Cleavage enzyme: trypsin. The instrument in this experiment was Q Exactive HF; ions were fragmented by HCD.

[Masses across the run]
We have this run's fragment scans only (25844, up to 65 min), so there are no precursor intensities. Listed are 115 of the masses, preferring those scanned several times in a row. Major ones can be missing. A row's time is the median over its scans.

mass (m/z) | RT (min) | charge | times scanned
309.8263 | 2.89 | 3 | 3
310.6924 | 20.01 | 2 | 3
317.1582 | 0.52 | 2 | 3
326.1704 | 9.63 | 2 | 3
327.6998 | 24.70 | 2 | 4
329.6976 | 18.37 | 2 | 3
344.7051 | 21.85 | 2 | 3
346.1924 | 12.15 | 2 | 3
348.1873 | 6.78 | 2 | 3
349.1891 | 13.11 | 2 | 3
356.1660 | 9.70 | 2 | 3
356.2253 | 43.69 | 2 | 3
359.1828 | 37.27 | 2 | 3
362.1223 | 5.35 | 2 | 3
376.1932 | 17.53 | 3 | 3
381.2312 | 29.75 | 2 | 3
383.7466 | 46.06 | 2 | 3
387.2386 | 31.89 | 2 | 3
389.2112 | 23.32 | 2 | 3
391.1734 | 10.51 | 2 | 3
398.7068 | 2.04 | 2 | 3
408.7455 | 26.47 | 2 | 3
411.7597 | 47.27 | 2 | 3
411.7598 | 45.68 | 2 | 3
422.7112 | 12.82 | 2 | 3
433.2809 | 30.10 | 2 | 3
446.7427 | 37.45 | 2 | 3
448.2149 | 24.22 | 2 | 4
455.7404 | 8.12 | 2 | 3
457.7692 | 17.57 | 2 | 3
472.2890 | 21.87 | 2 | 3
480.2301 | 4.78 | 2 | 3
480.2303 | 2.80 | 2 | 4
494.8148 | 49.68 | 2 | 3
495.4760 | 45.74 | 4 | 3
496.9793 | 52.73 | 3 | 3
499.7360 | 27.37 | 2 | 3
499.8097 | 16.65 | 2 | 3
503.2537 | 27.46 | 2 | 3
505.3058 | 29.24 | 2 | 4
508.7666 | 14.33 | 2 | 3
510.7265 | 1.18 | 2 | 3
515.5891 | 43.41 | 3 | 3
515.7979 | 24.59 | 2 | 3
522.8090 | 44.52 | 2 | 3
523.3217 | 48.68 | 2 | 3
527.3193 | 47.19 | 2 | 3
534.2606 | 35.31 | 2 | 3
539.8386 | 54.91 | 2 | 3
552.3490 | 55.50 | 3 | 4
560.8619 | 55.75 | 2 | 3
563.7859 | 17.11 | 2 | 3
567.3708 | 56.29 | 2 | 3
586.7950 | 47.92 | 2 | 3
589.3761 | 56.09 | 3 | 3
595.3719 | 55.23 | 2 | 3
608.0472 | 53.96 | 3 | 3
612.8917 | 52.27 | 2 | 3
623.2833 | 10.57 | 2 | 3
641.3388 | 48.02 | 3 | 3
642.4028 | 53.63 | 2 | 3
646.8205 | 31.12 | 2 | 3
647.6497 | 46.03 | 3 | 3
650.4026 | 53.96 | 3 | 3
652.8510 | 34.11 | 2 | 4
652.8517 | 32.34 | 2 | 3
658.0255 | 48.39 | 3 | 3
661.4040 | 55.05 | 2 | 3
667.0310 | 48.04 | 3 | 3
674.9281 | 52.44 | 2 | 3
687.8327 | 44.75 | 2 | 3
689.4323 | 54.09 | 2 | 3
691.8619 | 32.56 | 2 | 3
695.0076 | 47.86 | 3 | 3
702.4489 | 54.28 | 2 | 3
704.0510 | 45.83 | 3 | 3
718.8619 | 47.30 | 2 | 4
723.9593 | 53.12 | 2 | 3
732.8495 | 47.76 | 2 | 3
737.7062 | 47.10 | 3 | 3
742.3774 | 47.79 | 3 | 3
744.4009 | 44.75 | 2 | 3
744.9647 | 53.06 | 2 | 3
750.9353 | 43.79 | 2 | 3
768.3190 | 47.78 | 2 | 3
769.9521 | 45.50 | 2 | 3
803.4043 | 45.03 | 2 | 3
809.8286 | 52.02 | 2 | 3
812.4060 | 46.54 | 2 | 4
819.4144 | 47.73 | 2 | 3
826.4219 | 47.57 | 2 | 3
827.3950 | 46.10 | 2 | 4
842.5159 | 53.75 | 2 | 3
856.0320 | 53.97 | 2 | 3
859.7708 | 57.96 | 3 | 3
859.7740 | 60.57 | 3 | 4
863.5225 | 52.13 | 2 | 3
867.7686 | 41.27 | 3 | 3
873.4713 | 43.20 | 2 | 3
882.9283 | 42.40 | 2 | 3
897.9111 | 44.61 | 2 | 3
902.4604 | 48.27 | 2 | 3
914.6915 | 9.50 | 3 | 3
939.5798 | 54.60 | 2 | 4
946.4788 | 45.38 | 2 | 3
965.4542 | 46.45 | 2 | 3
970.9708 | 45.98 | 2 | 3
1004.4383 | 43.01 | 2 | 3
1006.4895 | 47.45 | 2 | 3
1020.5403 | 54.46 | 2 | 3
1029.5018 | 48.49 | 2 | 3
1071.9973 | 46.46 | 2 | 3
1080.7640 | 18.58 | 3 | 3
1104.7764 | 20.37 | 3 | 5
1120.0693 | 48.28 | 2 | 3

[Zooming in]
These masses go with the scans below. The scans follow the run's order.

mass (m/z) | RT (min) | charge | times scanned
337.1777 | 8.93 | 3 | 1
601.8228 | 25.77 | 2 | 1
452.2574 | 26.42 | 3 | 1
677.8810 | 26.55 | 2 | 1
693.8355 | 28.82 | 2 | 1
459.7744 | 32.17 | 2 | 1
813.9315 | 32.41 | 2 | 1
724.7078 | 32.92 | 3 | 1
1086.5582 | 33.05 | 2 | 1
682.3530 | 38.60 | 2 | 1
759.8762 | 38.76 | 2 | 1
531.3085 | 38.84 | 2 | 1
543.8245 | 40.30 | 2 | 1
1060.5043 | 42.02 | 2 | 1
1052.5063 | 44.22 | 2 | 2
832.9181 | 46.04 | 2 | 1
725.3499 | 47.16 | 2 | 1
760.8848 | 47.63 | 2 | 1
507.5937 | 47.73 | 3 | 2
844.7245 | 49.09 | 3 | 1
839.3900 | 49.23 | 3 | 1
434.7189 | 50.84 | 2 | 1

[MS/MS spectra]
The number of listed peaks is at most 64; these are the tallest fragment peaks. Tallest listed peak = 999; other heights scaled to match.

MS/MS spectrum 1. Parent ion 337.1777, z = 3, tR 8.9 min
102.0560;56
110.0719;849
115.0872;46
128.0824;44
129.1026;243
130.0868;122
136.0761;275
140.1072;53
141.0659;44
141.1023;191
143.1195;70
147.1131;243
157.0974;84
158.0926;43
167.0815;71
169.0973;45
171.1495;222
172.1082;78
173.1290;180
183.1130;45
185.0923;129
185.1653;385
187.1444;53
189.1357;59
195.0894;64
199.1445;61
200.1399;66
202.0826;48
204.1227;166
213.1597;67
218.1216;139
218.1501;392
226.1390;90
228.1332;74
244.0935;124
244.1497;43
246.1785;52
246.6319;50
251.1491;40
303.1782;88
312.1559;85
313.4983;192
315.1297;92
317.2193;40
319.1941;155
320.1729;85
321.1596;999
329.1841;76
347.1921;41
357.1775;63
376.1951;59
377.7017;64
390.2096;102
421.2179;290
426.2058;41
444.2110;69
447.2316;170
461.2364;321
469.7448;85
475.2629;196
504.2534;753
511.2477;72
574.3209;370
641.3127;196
Assigned peaks:
- 147.1131: y1+ +K
- 504.2534: y4+ +EMP
- 641.3127: y5+ +H
- 321.1596: y5++
- 421.2179: y7++ +TV
- 469.7448: y8++ +P
- 313.4983: y8+++
- 169.0973: b2+ +AP
- 129.1026: y1-H2O+
- 130.0868: y1-NH3+
- 312.1559: y5-H2O++
- 461.2364: y8-NH3++
- 141.1023: a2+
- 102.0560: imm E
- 110.0719: imm H
ID: APTVHEMPK (prob. 80%)

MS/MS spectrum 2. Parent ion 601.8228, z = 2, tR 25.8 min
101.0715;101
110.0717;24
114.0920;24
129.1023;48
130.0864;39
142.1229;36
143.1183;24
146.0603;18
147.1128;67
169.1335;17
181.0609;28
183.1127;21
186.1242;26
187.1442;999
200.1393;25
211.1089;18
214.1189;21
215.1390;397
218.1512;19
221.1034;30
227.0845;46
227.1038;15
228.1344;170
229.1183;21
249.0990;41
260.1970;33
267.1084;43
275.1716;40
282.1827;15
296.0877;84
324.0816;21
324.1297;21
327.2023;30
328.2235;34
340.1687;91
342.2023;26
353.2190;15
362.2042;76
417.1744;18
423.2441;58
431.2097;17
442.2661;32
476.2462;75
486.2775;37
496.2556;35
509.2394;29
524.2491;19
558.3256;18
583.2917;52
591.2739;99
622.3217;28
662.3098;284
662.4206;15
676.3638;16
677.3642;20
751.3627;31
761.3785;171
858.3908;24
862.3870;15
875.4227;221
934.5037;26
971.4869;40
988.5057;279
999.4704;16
Assigned peaks:
- 147.1128: y1+ +K
- 218.1512: y2+ +A
- 275.1716: y3+ +G
- 362.2042: y4+ +S
- 476.2462: y5+ +N
- 591.2739: y6+ +D
- 662.3098: y7+ +A
- 761.3785: y8+ +V
- 875.4227: y9+ +N
- 988.5057: y10+ +L
- 215.1390: b2+ +TI
- 328.2235: b3+ +L
- 442.2661: b4+ +N
- 129.1023: y1-H2O+
- 130.0864: y1-NH3+
- 200.1393: y2-H2O+
- 858.3908: y9-NH3+
- 971.4869: y10-NH3+
- 187.1442: a2+
- 186.1242: int. NV-CO
- 214.1189: int. NV
- 228.1344: int. LN
- 327.2023: int. LNV
ID: TILNVADNSGAK (prob. 99%)

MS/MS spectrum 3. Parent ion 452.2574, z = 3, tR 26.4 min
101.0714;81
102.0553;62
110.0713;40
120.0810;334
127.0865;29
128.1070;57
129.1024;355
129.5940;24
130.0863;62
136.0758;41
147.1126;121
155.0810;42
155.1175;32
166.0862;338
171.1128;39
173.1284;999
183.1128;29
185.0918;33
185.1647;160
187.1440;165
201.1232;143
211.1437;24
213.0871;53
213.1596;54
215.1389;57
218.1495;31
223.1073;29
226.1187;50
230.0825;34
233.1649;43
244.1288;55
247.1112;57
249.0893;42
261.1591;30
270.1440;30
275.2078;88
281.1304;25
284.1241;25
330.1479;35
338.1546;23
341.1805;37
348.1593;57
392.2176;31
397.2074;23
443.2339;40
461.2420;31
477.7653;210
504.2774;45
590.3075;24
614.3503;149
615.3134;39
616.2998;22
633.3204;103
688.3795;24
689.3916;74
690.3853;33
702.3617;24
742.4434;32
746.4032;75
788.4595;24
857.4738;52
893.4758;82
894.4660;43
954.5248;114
Assigned peaks:
- 147.1126: y1+ +K
- 218.1495: y2+ +A
- 614.3503: y6+
- 742.4434: y7+ +K
- 857.4738: y8+ +D
- 954.5248: y9+ +P
- 477.7653: y9++
- 201.1232: b2+ +TV
- 129.1024: y1-H2O+
- 130.0863: y1-NH3+
- 183.1128: b2-H2O+
- 270.1440: b3-H2O+
- 173.1284: a2+
- 284.1241: int. PGE
- 341.1805: int. PDK
- 397.2074: int. PGEL
- 102.0553: imm E
ID: TVSIPDKPGELAK (prob. 99%)

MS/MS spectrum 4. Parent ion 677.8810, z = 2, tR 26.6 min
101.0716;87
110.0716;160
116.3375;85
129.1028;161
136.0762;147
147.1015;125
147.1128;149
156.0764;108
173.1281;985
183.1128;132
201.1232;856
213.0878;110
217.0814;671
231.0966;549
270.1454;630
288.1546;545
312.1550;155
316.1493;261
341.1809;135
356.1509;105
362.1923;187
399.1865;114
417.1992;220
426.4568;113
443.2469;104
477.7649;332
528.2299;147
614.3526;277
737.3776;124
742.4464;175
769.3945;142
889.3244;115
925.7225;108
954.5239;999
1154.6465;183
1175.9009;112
The same neutral mass as scan 3, in a different charge state and at about the same time. The peaks in common include that scan's b2+, y1+, y6+, y7+, y9+ and y9++.
Assigned peaks:
- 147.1128: y1+ +K
- 614.3526: y6+
- 742.4464: y7+ +K
- 954.5239: y9+ +PD
- 477.7649: y9++
- 1154.6465: y11+ +SI
- 201.1232: b2+ +TV
- 288.1546: b3+ +S
- 129.1028: y1-H2O+
- 443.2469: y4-NH3+
- 183.1128: b2-H2O+
- 270.1454: b3-H2O+
- 173.1281: a2+
- 213.0878: int. PD
- 341.1809: int. PDK
ID: TVSIPDKPGELAK (prob. 99%)

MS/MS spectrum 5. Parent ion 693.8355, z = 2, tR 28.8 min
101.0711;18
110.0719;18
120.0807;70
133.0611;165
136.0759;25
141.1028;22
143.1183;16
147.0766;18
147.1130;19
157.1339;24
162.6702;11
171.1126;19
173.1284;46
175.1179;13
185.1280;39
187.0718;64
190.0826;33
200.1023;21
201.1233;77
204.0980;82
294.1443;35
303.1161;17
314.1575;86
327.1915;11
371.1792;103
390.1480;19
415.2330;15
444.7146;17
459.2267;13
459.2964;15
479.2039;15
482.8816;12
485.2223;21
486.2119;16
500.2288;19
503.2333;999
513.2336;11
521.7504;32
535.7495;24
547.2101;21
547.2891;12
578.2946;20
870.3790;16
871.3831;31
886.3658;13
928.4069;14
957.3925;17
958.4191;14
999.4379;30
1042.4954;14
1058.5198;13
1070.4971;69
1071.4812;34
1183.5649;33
Assigned peaks:
- 133.0611: y1+ +N
- 204.0980: y2+ +A
- 201.1233: b2+ +LS
- 871.3831: b7+
- 999.4379: b8+ +Q
- 500.2288: b8++
- 1070.4971: b9+ +A
- 535.7495: b9++
- 1183.5649: b10+ +L
- 187.0718: y2-NH3+
- 459.2267: b4-H2O+
- 173.1284: a2+
- 1042.4954: a9+
- 101.0711: imm Q
- 110.0719: imm H
- 120.0807: imm F
ID: LSFEEHQQALAN (prob. 99%)

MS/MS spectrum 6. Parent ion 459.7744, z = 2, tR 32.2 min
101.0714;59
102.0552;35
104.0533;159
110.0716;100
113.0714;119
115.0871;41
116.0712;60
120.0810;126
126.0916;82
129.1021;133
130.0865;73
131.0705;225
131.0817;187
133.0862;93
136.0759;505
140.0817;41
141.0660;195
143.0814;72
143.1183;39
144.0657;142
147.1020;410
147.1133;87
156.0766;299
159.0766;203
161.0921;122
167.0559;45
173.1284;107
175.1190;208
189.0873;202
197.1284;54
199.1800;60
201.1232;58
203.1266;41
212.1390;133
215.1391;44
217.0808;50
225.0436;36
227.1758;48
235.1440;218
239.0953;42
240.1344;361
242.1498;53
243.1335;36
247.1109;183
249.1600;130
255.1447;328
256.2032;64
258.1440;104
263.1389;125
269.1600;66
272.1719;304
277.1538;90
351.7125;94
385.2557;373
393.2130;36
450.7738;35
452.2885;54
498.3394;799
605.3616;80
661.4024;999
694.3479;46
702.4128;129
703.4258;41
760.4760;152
Assigned peaks:
- 175.1190: y1+ +R
- 272.1719: y2+ +P
- 385.2557: y3+ +I
- 498.3394: y4+ +I
- 661.4024: y5+ +Y
- 760.4760: y6+ +V
- 159.0766: b2+ +GT
- 258.1440: b3+ +V
- 255.1447: y2-NH3+
- 141.0660: b2-H2O+
- 240.1344: b3-H2O+
- 131.0817: a2+
- 450.7738: prec-H2O++
- 173.1284: int. TV-CO
- 199.1800: int. II-CO
- 201.1232: int. TV
- 227.1758: int. II
- 235.1440: int. VY-CO
- 249.1600: int. YI-CO
- 263.1389: int. VY
- 277.1538: int. YI
- 136.0759: imm Y
ID: GTVYIIPR (prob. 99%)

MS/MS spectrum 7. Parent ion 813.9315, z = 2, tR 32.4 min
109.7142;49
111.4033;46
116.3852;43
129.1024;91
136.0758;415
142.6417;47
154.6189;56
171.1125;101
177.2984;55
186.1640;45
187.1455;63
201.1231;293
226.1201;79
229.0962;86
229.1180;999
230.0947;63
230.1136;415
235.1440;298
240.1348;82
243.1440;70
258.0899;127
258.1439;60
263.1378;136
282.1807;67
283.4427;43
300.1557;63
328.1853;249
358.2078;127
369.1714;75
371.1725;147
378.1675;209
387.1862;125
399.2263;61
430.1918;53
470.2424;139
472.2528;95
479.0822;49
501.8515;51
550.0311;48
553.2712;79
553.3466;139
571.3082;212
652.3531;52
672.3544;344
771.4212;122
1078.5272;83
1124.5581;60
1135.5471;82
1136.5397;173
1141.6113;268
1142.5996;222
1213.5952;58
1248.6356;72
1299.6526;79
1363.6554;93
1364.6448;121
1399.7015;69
Assigned peaks:
- 230.1136: y2+ +PN
- 358.2078: y3+ +K
- 472.2528: y4+ +N
- 672.3544: y6+ +TV
- 771.4212: y7+ +V
- 1141.6113: y10+ +PC[+57.0215]L
- 571.3082: y10++
- 1299.6526: y12+ +AS
- 229.1180: b2+ +VE
- 328.1853: b3+ +V
- 399.2263: b4+ +A
- 1124.5581: y10-NH3+
- 201.1231: a2+
- 171.1125: int. VA
- 230.0947: int. PC[+57.0215]-CO
- 240.1348: int. VAS-H2O
- 243.1440: int. NK
- 258.0899: int. PC[+57.0215]
- 258.1439: int. VAS
- 300.1557: int. EVA
- 371.1725: int. PC[+57.0215]L
- 387.1862: int. EVAS
- 470.2424: int. PC[+57.0215]LV
ID: VEVASPC[+57.0215]LVTVNKPN (prob. 99%)

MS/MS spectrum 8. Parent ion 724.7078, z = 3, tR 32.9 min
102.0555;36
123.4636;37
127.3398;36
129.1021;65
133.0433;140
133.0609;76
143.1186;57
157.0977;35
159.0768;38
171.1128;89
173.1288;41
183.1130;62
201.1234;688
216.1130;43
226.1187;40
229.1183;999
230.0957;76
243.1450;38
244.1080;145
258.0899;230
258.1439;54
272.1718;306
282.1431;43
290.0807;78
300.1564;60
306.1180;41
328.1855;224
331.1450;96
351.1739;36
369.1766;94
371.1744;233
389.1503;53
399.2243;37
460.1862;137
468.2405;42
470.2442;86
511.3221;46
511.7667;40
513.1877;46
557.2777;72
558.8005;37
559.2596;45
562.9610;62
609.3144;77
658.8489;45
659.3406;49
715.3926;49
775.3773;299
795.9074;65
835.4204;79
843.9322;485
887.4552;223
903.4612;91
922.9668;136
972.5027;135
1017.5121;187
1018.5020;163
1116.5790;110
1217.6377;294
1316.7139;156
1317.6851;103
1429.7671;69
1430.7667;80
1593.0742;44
Compared with scan 7, the neutral mass is about 545.25 Da heavier. Shared peaks include that scan's b2+, b3+ and b4+. Moved by the same mass, divided by the ion's charge: that scan's y2+ to 775.3773 (y6+ here), y3+ to 903.4612 (y7+ here), y4+ to 1017.5121 (y8+ here), y10++ to 843.9322 (y14++ here).
Assigned peaks:
- 272.1718: y2+ +PR
- 775.3773: y6+
- 903.4612: y7+ +K
- 1017.5121: y8+ +N
- 1116.5790: y9+ +V
- 558.8005: y9++
- 1217.6377: y10+ +T
- 609.3144: y10++
- 1316.7139: y11+ +V
- 658.8489: y11++
- 1429.7671: y12+ +L
- 715.3926: y12++
- 843.9322: y14++ +PC[+57.0215]
- 887.4552: y15++ +S
- 922.9668: y16++ +A
- 972.5027: y17++ +V
- 229.1183: b2+ +VE
- 328.1855: b3+ +V
- 399.2243: b4+ +A
- 331.1450: y5-NH3++
- 835.4204: y14-NH3++
- 468.2405: b5-H2O+
- 795.9074: b15-H2O++
- 201.1234: a2+
- 143.1186: int. VA-CO
- 159.0768: int. AS
- 171.1128: int. VA
- 230.0957: int. PC[+57.0215]-CO
- 243.1450: int. NK
- 258.0899: int. PC[+57.0215]
- 258.1439: int. VAS
- 282.1431: int. EVA-H2O
- 300.1564: int. EVA
- 371.1744: int. PC[+57.0215]L
- 470.2442: int. PC[+57.0215]LV
- 102.0555: imm E
- 133.0433: imm C(cam)
- 1430.7667: y12+ iso1
ID: VEVASPC[+57.0215]LVTVNKPNYEPR (prob. 99%)

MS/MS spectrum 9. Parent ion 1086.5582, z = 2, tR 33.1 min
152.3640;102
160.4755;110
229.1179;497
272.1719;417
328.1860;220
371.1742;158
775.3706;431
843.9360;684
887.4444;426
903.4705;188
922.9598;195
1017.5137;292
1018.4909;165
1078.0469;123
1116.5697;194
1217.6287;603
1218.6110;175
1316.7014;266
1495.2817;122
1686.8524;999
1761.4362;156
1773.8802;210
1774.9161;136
Same neutral mass as scan 8, at another charge and at about the same time. Shared peaks include scan 8's y7+, y8+, y9+, y10+, y11+, y14++, y15++ and y16++.
Assigned peaks:
- 272.1719: y2+ +PR
- 775.3706: y6+
- 903.4705: y7+ +K
- 1017.5137: y8+ +N
- 1116.5697: y9+ +V
- 1217.6287: y10+ +T
- 1316.7014: y11+ +V
- 1686.8524: y14+ +PC[+57.0215]L
- 843.9360: y14++
- 1773.8802: y15+ +S
- 887.4444: y15++
- 922.9598: y16++ +A
- 229.1179: b2+ +VE
- 328.1860: b3+ +V
- 1078.0469: prec-NH3++
- 371.1742: int. PC[+57.0215]L
ID: VEVASPC[+57.0215]LVTVNKPNYEPR (prob. 99%)

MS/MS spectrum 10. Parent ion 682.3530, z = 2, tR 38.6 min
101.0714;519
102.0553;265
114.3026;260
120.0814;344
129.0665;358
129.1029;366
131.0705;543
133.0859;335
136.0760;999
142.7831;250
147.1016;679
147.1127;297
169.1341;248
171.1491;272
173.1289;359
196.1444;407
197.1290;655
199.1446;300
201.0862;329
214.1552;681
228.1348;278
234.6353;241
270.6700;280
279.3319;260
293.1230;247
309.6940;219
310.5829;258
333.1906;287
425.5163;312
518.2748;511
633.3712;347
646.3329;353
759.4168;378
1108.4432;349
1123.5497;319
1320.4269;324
Assigned peaks:
- 147.1127: y1+ +K
- 333.1906: y2+ +W
- 518.2748: y4+ +GQ
- 646.3329: y5+ +Q
- 759.4168: y6+ +I
- 129.1029: y1-H2O+
- 101.0714: a1+
- 214.1552: a2+
- 102.0553: imm E
- 136.0760: imm Y
ID: QIAEYIQGQWK (prob. 90%)

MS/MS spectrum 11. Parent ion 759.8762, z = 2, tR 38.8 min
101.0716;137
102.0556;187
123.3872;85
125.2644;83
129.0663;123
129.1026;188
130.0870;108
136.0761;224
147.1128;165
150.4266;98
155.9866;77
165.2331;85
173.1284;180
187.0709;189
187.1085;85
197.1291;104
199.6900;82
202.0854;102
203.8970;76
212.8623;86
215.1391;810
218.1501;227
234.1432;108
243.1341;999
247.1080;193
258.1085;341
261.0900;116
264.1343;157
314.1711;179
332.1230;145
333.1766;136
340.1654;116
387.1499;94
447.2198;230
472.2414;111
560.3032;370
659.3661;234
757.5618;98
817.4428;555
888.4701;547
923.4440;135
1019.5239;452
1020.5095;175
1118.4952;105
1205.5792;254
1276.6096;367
Assigned peaks:
- 147.1128: y1+ +K
- 218.1501: y2+ +A
- 333.1766: y3+ +D
- 447.2198: y4+ +N
- 560.3032: y5+ +L
- 659.3661: y6+ +V
- 817.4428: y8+ +GT
- 888.4701: y9+ +A
- 1019.5239: y10+ +M
- 1205.5792: y12+ +GE
- 1276.6096: y13+ +A
- 243.1341: b2+ +IE
- 314.1711: b3+ +A
- 129.1026: y1-H2O+
- 130.0870: y1-NH3+
- 215.1391: a2+
- 101.0716: int. AG-CO
- 129.0663: int. AG
- 187.0709: int. GE
- 258.1085: int. EAG
- 261.0900: int. EM
- 387.1499: int. EAGE
- 102.0556: imm E
ID: IEAGEMAGTVLNDAK (prob. 99%)

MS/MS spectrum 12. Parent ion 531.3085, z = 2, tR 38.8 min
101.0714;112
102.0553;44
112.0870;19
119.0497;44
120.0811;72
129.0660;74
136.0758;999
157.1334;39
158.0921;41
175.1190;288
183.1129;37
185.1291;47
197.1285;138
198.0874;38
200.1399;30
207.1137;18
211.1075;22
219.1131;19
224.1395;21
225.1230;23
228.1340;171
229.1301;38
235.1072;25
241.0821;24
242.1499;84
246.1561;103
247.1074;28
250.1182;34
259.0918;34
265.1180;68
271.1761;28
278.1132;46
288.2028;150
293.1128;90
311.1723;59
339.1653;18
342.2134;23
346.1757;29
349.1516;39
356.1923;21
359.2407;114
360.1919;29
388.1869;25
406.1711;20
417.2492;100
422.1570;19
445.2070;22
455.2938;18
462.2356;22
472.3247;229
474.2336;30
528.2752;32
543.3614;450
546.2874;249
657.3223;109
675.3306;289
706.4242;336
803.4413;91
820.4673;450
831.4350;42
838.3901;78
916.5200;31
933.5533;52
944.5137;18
Assigned peaks:
- 175.1190: y1+ +R
- 246.1561: y2+ +A
- 359.2407: y3+ +I
- 472.3247: y4+ +L
- 543.3614: y5+ +A
- 706.4242: y6+ +Y
- 820.4673: y7+ +N
- 933.5533: y8+ +L
- 129.0660: b2+ +GA
- 242.1499: b3+ +L
- 356.1923: b4+ +N
- 158.0921: y1-NH3+
- 229.1301: y2-NH3+
- 342.2134: y3-NH3+
- 455.2938: y4-NH3+
- 803.4413: y7-NH3+
- 916.5200: y8-NH3+
- 224.1395: b3-H2O+
- 339.1653: b4-NH3+
- 101.0714: a2+
- 157.1334: int. AL-CO
- 185.1291: int. AL
- 200.1399: int. LN-CO
- 207.1137: int. YA-CO
- 228.1340: int. LN
- 235.1072: int. YA
- 250.1182: int. NY-CO
- 278.1132: int. NY
- 349.1516: int. NYA
- 462.2356: int. ALNY
- 112.0870: imm R-NH3
- 136.0758: imm Y
ID: GALNYALIAR (prob. 99%)

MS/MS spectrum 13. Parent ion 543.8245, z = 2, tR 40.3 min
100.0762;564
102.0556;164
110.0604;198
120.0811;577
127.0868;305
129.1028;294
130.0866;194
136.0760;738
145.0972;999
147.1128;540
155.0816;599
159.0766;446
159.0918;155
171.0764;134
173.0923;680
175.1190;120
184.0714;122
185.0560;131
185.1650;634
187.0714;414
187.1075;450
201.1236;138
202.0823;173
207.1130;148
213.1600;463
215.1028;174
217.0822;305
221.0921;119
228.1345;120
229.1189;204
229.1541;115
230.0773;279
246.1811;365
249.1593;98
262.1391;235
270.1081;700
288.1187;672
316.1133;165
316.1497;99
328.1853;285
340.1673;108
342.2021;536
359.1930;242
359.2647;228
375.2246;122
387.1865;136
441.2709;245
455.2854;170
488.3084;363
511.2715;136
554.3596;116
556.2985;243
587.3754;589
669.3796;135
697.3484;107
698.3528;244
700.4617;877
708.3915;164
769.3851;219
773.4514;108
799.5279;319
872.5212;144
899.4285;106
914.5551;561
Assigned peaks:
- 147.1128: y1+ +K
- 246.1811: y2+ +V
- 359.2647: y3+ +I
- 488.3084: y4+ +E
- 587.3754: y5+ +V
- 700.4617: y6+ +I
- 799.5279: y7+ +V
- 914.5551: y8+ +D
- 173.0923: b2+ +AT
- 288.1187: b3+ +D
- 387.1865: b4+ +V
- 129.1028: y1-H2O+
- 130.0866: y1-NH3+
- 229.1541: y2-NH3+
- 155.0816: b2-H2O+
- 270.1081: b3-H2O+
- 145.0972: a2+
- 359.1930: a4+
- 185.1650: int. VI-CO
- 187.1075: int. DV-CO
- 201.1236: int. VE-CO
- 213.1600: int. VI
- 215.1028: int. DV
- 217.0822: int. TD
- 229.1189: int. VE
- 316.1497: int. TDV
- 328.1853: int. DVI
- 342.2021: int. IVE
- 441.2709: int. VIVE
- 455.2854: int. IVEI
- 102.0556: imm E
ID: ATDVIVEIVK (prob. 99%)

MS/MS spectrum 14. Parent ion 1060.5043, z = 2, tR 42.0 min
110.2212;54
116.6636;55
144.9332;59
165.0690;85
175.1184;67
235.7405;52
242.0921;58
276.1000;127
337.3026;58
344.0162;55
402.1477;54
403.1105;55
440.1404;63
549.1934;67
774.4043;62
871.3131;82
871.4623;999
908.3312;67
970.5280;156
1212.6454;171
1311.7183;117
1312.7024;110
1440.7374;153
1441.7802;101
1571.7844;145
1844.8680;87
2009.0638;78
Assigned peaks:
- 175.1184: y1+ +R
- 774.4043: y7+
- 871.4623: y8+ +P
- 970.5280: y9+ +V
- 1212.6454: y11+ +EL
- 1311.7183: y12+ +V
- 1440.7374: y13+ +E
- 1571.7844: y14+ +M
- 1844.8680: y17+ +SGE
- 276.1000: b2+ +M[+15.9949]Q
- 549.1934: b5+ +SGE
- 908.3312: b8+ +MEV
- 402.1477: b4-H2O+
ID: M[+15.9949]QSGEMEVELVPQGTLAER (prob. 90%)

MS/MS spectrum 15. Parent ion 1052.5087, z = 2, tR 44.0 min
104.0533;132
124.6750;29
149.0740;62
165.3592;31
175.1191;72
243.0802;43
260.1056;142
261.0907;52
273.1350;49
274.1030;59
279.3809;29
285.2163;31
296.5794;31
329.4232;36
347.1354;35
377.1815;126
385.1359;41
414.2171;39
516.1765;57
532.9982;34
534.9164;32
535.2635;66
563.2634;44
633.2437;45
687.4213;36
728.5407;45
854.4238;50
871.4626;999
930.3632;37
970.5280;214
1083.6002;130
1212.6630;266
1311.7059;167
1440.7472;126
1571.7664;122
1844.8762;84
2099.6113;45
Relative to scan 14, this peptide measures about 15.99 Da lighter. Shared peaks include scan 14's y1+, y8+, y9+, y11+, y12+, y13+ and y17+. Moved by the same mass: scan 14's b2+ to 260.1056.
Assigned peaks:
- 175.1191: y1+ +R
- 871.4626: y8+
- 970.5280: y9+ +V
- 1083.6002: y10+ +L
- 1212.6630: y11+ +E
- 1311.7059: y12+ +V
- 1440.7472: y13+ +E
- 1844.8762: y17+
- 260.1056: b2+ +MQ
- 347.1354: b3+ +S
- 854.4238: y8-NH3+
- 243.0802: b2-NH3+
- 516.1765: b5-NH3+
- 261.0907: int. EM
- 274.1030: int. SGE
- 104.0533: imm M
ID: MQSGEMEVELVPQGTLAER (prob. 99%)

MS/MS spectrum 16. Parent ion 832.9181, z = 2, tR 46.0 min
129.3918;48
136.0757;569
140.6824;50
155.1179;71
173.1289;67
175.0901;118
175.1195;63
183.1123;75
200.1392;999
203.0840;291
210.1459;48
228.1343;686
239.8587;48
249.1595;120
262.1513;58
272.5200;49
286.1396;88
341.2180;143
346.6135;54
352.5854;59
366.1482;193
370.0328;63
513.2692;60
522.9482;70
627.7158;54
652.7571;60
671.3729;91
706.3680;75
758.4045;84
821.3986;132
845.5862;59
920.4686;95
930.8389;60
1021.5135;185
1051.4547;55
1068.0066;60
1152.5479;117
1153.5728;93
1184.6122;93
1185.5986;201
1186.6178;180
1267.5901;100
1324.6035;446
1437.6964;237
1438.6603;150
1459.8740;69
Assigned peaks:
- 175.1195: y1+ +R
- 262.1513: y2+ +S
- 706.3680: y6+
- 821.3986: y7+ +D
- 920.4686: y8+ +V
- 1021.5135: y9+ +T
- 1152.5479: y10+ +M
- 1267.5901: y11+ +D
- 1324.6035: y12+ +G
- 1437.6964: y13+ +I
- 228.1343: b2+ +NI
- 341.2180: b3+ +I
- 513.2692: b5+ +GD
- 200.1392: a2+
- 286.1396: int. IGD
ID: NIIGDMTVDETLTSR (prob. 90%)

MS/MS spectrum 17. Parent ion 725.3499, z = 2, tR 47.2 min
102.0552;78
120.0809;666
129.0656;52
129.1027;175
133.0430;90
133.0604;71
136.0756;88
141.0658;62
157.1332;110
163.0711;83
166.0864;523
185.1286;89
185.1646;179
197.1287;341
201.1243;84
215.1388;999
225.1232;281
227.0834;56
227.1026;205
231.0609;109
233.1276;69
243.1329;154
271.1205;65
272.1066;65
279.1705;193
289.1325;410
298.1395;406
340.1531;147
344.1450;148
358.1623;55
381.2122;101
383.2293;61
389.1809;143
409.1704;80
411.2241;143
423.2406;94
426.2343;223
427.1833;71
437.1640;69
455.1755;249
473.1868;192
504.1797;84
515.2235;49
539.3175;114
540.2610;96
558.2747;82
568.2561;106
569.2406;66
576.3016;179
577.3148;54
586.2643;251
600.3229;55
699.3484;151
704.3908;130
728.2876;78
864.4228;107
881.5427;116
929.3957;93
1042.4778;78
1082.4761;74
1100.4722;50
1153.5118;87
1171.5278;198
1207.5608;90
Assigned peaks:
- 166.0864: y1+ +F
- 279.1705: y2+ +I
- 576.3016: y5+ +PEA
- 704.3908: y6+ +K
- 864.4228: y7+ +C[+57.0215]
- 1207.5608: y10+ +DDI
- 243.1329: b2+ +EL
- 358.1623: b3+ +D
- 473.1868: b4+ +D
- 586.2643: b5+ +I
- 1100.4722: b9+
- 1171.5278: b10+ +A
- 225.1232: b2-H2O+
- 340.1531: b3-H2O+
- 455.1755: b4-H2O+
- 568.2561: b5-H2O+
- 728.2876: b6-H2O+
- 1082.4761: b9-H2O+
- 1153.5118: b10-H2O+
- 102.0552: a1+
- 215.1388: a2+
- 558.2747: a5+
- 157.1332: int. AI-CO
- 185.1286: int. AI
- 227.1026: int. PE
- 231.0609: int. DD
- 289.1325: int. C[+57.0215]K
- 298.1395: int. PEA
- 344.1450: int. LDD
- 411.2241: int. PEAI
- 426.2343: int. KPEA
- 515.2235: int. C[+57.0215]KPE
- 120.0809: imm F
- 133.0430: imm C(cam)
ID: ELDDIC[+57.0215]KPEAIF (prob. 99%)

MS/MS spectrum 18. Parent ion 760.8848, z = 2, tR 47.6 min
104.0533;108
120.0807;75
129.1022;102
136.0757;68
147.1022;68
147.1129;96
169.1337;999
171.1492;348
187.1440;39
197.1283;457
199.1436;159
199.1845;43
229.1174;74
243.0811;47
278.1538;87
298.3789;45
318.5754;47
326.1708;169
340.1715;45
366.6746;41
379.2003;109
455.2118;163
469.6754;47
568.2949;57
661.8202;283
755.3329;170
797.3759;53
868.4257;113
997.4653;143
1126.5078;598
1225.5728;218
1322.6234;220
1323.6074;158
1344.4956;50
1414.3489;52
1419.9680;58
Assigned peaks:
- 147.1129: y1+ +K
- 278.1538: y2+ +M
- 379.2003: y3+ +T
- 755.3329: y6+ +NDF
- 868.4257: y7+ +L
- 997.4653: y8+ +E
- 1126.5078: y9+ +E
- 1225.5728: y10+ +V
- 1322.6234: y11+ +P
- 661.8202: y11++
- 199.1436: b2+ +VV
- 129.1022: y1-H2O+
- 171.1492: a2+
- 169.1337: int. VP-CO
- 197.1283: int. VP
- 229.1174: int. VE
- 326.1708: int. PVE
- 455.2118: int. PVEE
- 568.2949: int. PVEEL
- 104.0533: imm M
- 120.0807: imm F
ID: VVPVEELNDFTMK (prob. 99%)

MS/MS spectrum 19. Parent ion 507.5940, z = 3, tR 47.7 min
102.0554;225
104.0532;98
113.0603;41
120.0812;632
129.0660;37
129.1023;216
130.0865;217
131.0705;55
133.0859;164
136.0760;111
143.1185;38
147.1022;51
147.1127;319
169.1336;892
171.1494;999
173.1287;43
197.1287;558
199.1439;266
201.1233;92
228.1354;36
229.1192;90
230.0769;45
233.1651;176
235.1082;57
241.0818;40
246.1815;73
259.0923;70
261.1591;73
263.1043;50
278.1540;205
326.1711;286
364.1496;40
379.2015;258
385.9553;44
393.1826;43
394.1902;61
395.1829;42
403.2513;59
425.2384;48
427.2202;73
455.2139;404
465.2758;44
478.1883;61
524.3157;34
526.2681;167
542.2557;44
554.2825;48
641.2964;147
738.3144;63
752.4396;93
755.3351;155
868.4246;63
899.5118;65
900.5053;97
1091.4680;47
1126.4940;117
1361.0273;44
Same neutral mass as scan 18, in a different charge state and at about the same time. The peaks in common include scan 18's b2+, y1+, y2+, y3+, y6+, y7+ and y9+.
Assigned peaks:
- 147.1127: y1+ +K
- 278.1540: y2+ +M
- 379.2015: y3+ +T
- 526.2681: y4+ +F
- 641.2964: y5+ +D
- 755.3351: y6+ +N
- 868.4246: y7+ +L
- 1126.4940: y9+ +EE
- 199.1439: b2+ +VV
- 129.1023: y1-H2O+
- 130.0865: y1-NH3+
- 738.3144: y6-NH3+
- 171.1494: a2+
- 169.1336: int. VP-CO
- 197.1287: int. VP
- 201.1233: int. VE-CO
- 228.1354: int. LN
- 229.1192: int. VE
- 230.0769: int. ND
- 235.1082: int. DF-CO
- 241.0818: int. EE-H2O
- 259.0923: int. EE
- 263.1043: int. DF
- 326.1711: int. PVE
- 364.1496: int. DFT
- 425.2384: int. VPVE
- 455.2139: int. PVEE
- 102.0554: imm E
- 104.0532: imm M
- 120.0812: imm F
ID: VVPVEELNDFTMK (prob. 99%)

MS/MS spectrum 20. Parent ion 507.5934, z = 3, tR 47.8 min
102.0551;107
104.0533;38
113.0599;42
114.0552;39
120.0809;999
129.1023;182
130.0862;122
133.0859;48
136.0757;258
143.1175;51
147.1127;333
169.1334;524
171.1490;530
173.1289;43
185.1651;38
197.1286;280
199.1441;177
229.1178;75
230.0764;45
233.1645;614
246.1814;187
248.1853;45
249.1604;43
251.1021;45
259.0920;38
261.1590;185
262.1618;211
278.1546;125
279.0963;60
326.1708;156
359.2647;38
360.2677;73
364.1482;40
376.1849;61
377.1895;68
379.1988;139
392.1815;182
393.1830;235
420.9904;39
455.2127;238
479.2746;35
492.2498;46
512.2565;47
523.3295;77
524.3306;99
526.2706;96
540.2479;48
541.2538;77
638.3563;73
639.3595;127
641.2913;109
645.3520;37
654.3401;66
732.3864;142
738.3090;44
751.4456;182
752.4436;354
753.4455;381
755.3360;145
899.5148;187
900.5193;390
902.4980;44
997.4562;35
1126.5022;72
Same precursor as scan 19 and at about the same time. The peaks in common include that scan's b2+, y1+, y2+, y3+, y4+, y5+, y6+ and y9+.
Assigned peaks:
- 147.1127: y1+ +K
- 278.1546: y2+ +M
- 379.1988: y3+ +T
- 526.2706: y4+ +F
- 641.2913: y5+ +D
- 755.3360: y6+ +N
- 997.4562: y8+ +EL
- 1126.5022: y9+ +E
- 199.1441: b2+ +VV
- 129.1023: y1-H2O+
- 130.0862: y1-NH3+
- 738.3090: y6-NH3+
- 171.1490: a2+
- 326.1708: int. PVE
- 364.1482: int. DFT
- 455.2127: int. PVEE
- 102.0551: imm E
- 104.0533: imm M
- 120.0809: imm F
ID: VVPVEELNDFTMK (prob. 99%)

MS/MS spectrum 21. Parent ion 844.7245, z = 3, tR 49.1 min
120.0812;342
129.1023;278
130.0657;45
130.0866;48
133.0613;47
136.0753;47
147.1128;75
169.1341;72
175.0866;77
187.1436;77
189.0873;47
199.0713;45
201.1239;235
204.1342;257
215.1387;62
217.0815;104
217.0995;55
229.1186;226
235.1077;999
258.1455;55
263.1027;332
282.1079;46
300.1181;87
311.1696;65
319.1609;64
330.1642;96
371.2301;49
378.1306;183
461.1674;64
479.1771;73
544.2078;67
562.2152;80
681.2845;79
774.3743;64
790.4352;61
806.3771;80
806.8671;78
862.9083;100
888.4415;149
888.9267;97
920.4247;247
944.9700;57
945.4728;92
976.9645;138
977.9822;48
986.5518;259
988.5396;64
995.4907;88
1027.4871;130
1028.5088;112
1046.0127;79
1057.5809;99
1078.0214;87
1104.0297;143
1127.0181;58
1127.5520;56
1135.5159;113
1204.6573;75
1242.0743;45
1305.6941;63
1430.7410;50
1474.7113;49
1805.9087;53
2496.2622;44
Assigned peaks:
- 147.1128: y1+ +K
- 204.1342: y2+ +G
- 319.1609: y3+ +D
- 681.2845: y6+ +TM[+15.9949]N
- 806.3771: y14++
- 862.9083: y15++ +L
- 920.4247: y16++ +D
- 1027.4871: y18++ +TL
- 1078.0214: y19++ +T
- 263.1027: b2+ +DF
- 378.1306: b3+ +D
- 479.1771: b4+ +T
- 976.9645: b17++
- 129.1023: y1-H2O+
- 130.0866: y1-NH3+
- 282.1079: y5-NH3++
- 774.3743: y14-CH4SO++
- 995.4907: y18-CH4SO++
- 1127.0181: y20-NH3++
- 461.1674: b4-H2O+
- 562.2152: b5-H2O+
- 235.1077: a2+
- 187.1436: int. TL-CO
- 189.0873: int. DT-CO
- 199.0713: int. DT-H2O
- 215.1387: int. TL
- 217.0815: int. DT
- 120.0812: imm F
- 136.0753: imm Y
ID: DFDTTLDLTQIRPYGDTM[+15.9949]NDGK (prob. 99%)
Probably co-isolated: VETGVLKPGM[+15.9949]VVTFAPVNVTTEVK, charge 3, m/z 844.46; its peaks: b2+ 229.1186, b3+ 330.1642, y7+ 790.4352, y9+ 986.5518, y10+ 1057.5809, y11+ 1204.6573

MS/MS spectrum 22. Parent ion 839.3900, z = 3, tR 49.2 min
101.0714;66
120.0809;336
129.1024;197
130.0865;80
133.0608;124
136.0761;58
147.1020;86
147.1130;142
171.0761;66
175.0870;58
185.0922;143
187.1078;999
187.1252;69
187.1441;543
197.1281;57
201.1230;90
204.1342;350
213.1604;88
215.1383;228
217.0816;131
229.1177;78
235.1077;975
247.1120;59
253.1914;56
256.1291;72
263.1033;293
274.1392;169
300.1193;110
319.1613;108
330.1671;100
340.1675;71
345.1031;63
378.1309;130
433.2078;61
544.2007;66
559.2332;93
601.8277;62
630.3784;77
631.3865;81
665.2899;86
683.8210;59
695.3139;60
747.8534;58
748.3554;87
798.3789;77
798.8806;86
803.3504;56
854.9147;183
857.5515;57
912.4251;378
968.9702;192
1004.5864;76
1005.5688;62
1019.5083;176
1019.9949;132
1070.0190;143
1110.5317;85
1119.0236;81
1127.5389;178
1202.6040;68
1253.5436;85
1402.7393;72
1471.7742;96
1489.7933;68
Compared with scan 21, this peptide measures about 16.00 Da lighter. The peaks in common include that scan's b2+, b3+, y1+, y2+ and y3+. Shifted by that mass, divided by the ion's charge: that scan's y6+ to 665.2899, y14++ to 798.3789, y15++ to 854.9147, y16++ to 912.4251, y18++ to 1019.5083.
Assigned peaks:
- 147.1130: y1+ +K
- 204.1342: y2+ +G
- 319.1613: y3+ +D
- 433.2078: y4+ +N
- 665.2899: y6+ +TM
- 1253.5436: y11+
- 683.8210: y12++ +I
- 747.8534: y13++ +Q
- 798.3789: y14++ +T
- 854.9147: y15++ +L
- 912.4251: y16++ +D
- 968.9702: y17++ +L
- 1019.5083: y18++ +T
- 1070.0190: y19++ +T
- 1127.5389: y20++ +D
- 263.1033: b2+ +DF
- 378.1309: b3+ +D
- 129.1024: y1-H2O+
- 130.0865: y1-NH3+
- 187.1078: y2-NH3+
- 1119.0236: y20-NH3++
- 235.1077: a2+
- 187.1441: int. TL-CO
- 197.1281: int. TL-H2O
- 201.1230: int. LD-CO
- 215.1383: int. TL
- 217.0816: int. DT
- 229.1177: int. LD
- 330.1671: int. TLD
- 101.0714: imm Q
- 120.0809: imm F
- 136.0761: imm Y
- 748.3554: y13++ iso1
- 798.8806: y14++ iso1
ID: DFDTTLDLTQIRPYGDTMNDGK (prob. 99%)

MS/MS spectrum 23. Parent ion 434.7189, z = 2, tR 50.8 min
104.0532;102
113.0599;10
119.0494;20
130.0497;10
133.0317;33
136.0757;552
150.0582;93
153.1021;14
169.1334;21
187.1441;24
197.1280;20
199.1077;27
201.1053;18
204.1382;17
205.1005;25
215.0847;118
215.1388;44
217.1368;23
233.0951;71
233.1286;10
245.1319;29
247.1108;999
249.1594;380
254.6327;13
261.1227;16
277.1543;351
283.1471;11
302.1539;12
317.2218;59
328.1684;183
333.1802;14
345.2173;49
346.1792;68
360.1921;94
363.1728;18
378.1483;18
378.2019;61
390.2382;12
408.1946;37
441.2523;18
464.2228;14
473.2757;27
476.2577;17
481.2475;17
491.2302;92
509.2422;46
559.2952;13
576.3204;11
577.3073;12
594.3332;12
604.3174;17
Assigned peaks:
- 150.0582: y1+ +M
- 247.1108: y2+ +P
- 360.1921: y3+ +L
- 277.1543: b2+ +YL
- 408.1946: b3+ +M
- 509.2422: b4+ +T
- 491.2302: b4-H2O+
- 604.3174: b5-H2O+
- 249.1594: a2+
- 481.2475: a4+
- 187.1441: int. TL-CO
- 197.1280: int. TL-H2O
- 205.1005: int. MT-CO
- 215.0847: int. MT-H2O
- 215.1388: int. TL
- 217.1368: int. LM-CO
- 233.0951: int. MT
- 245.1319: int. LM
- 328.1684: int. LMT-H2O
- 346.1792: int. LMT
- 104.0532: imm M
- 136.0757: imm Y
ID: YLMTLPM (prob. 90%)

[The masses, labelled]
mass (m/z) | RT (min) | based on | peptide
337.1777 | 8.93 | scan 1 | APTVHEMPK (uncertain)
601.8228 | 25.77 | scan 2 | TILNVADNSGAK
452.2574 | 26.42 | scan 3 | TVSIPDKPGELAK
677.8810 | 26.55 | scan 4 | TVSIPDKPGELAK
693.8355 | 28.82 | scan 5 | LSFEEHQQALAN
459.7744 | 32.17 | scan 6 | GTVYIIPR
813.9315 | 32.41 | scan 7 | VEVASPC[+57.0215]LVTVNKPN
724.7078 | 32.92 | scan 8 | VEVASPC[+57.0215]LVTVNKPNYEPR
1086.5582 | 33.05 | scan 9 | VEVASPC[+57.0215]LVTVNKPNYEPR
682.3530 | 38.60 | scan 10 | QIAEYIQGQWK
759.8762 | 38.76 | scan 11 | IEAGEMAGTVLNDAK
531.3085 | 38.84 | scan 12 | GALNYALIAR
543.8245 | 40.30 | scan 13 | ATDVIVEIVK
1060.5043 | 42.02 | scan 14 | M[+15.9949]QSGEMEVELVPQGTLAER
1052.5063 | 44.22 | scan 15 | MQSGEMEVELVPQGTLAER
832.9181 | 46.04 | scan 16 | NIIGDMTVDETLTSR
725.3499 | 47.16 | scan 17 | ELDDIC[+57.0215]KPEAIF
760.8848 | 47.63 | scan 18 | VVPVEELNDFTMK
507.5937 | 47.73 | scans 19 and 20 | VVPVEELNDFTMK
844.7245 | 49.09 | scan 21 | DFDTTLDLTQIRPYGDTM[+15.9949]NDGK
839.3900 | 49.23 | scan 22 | DFDTTLDLTQIRPYGDTMNDGK
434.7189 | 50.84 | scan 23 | YLMTLPM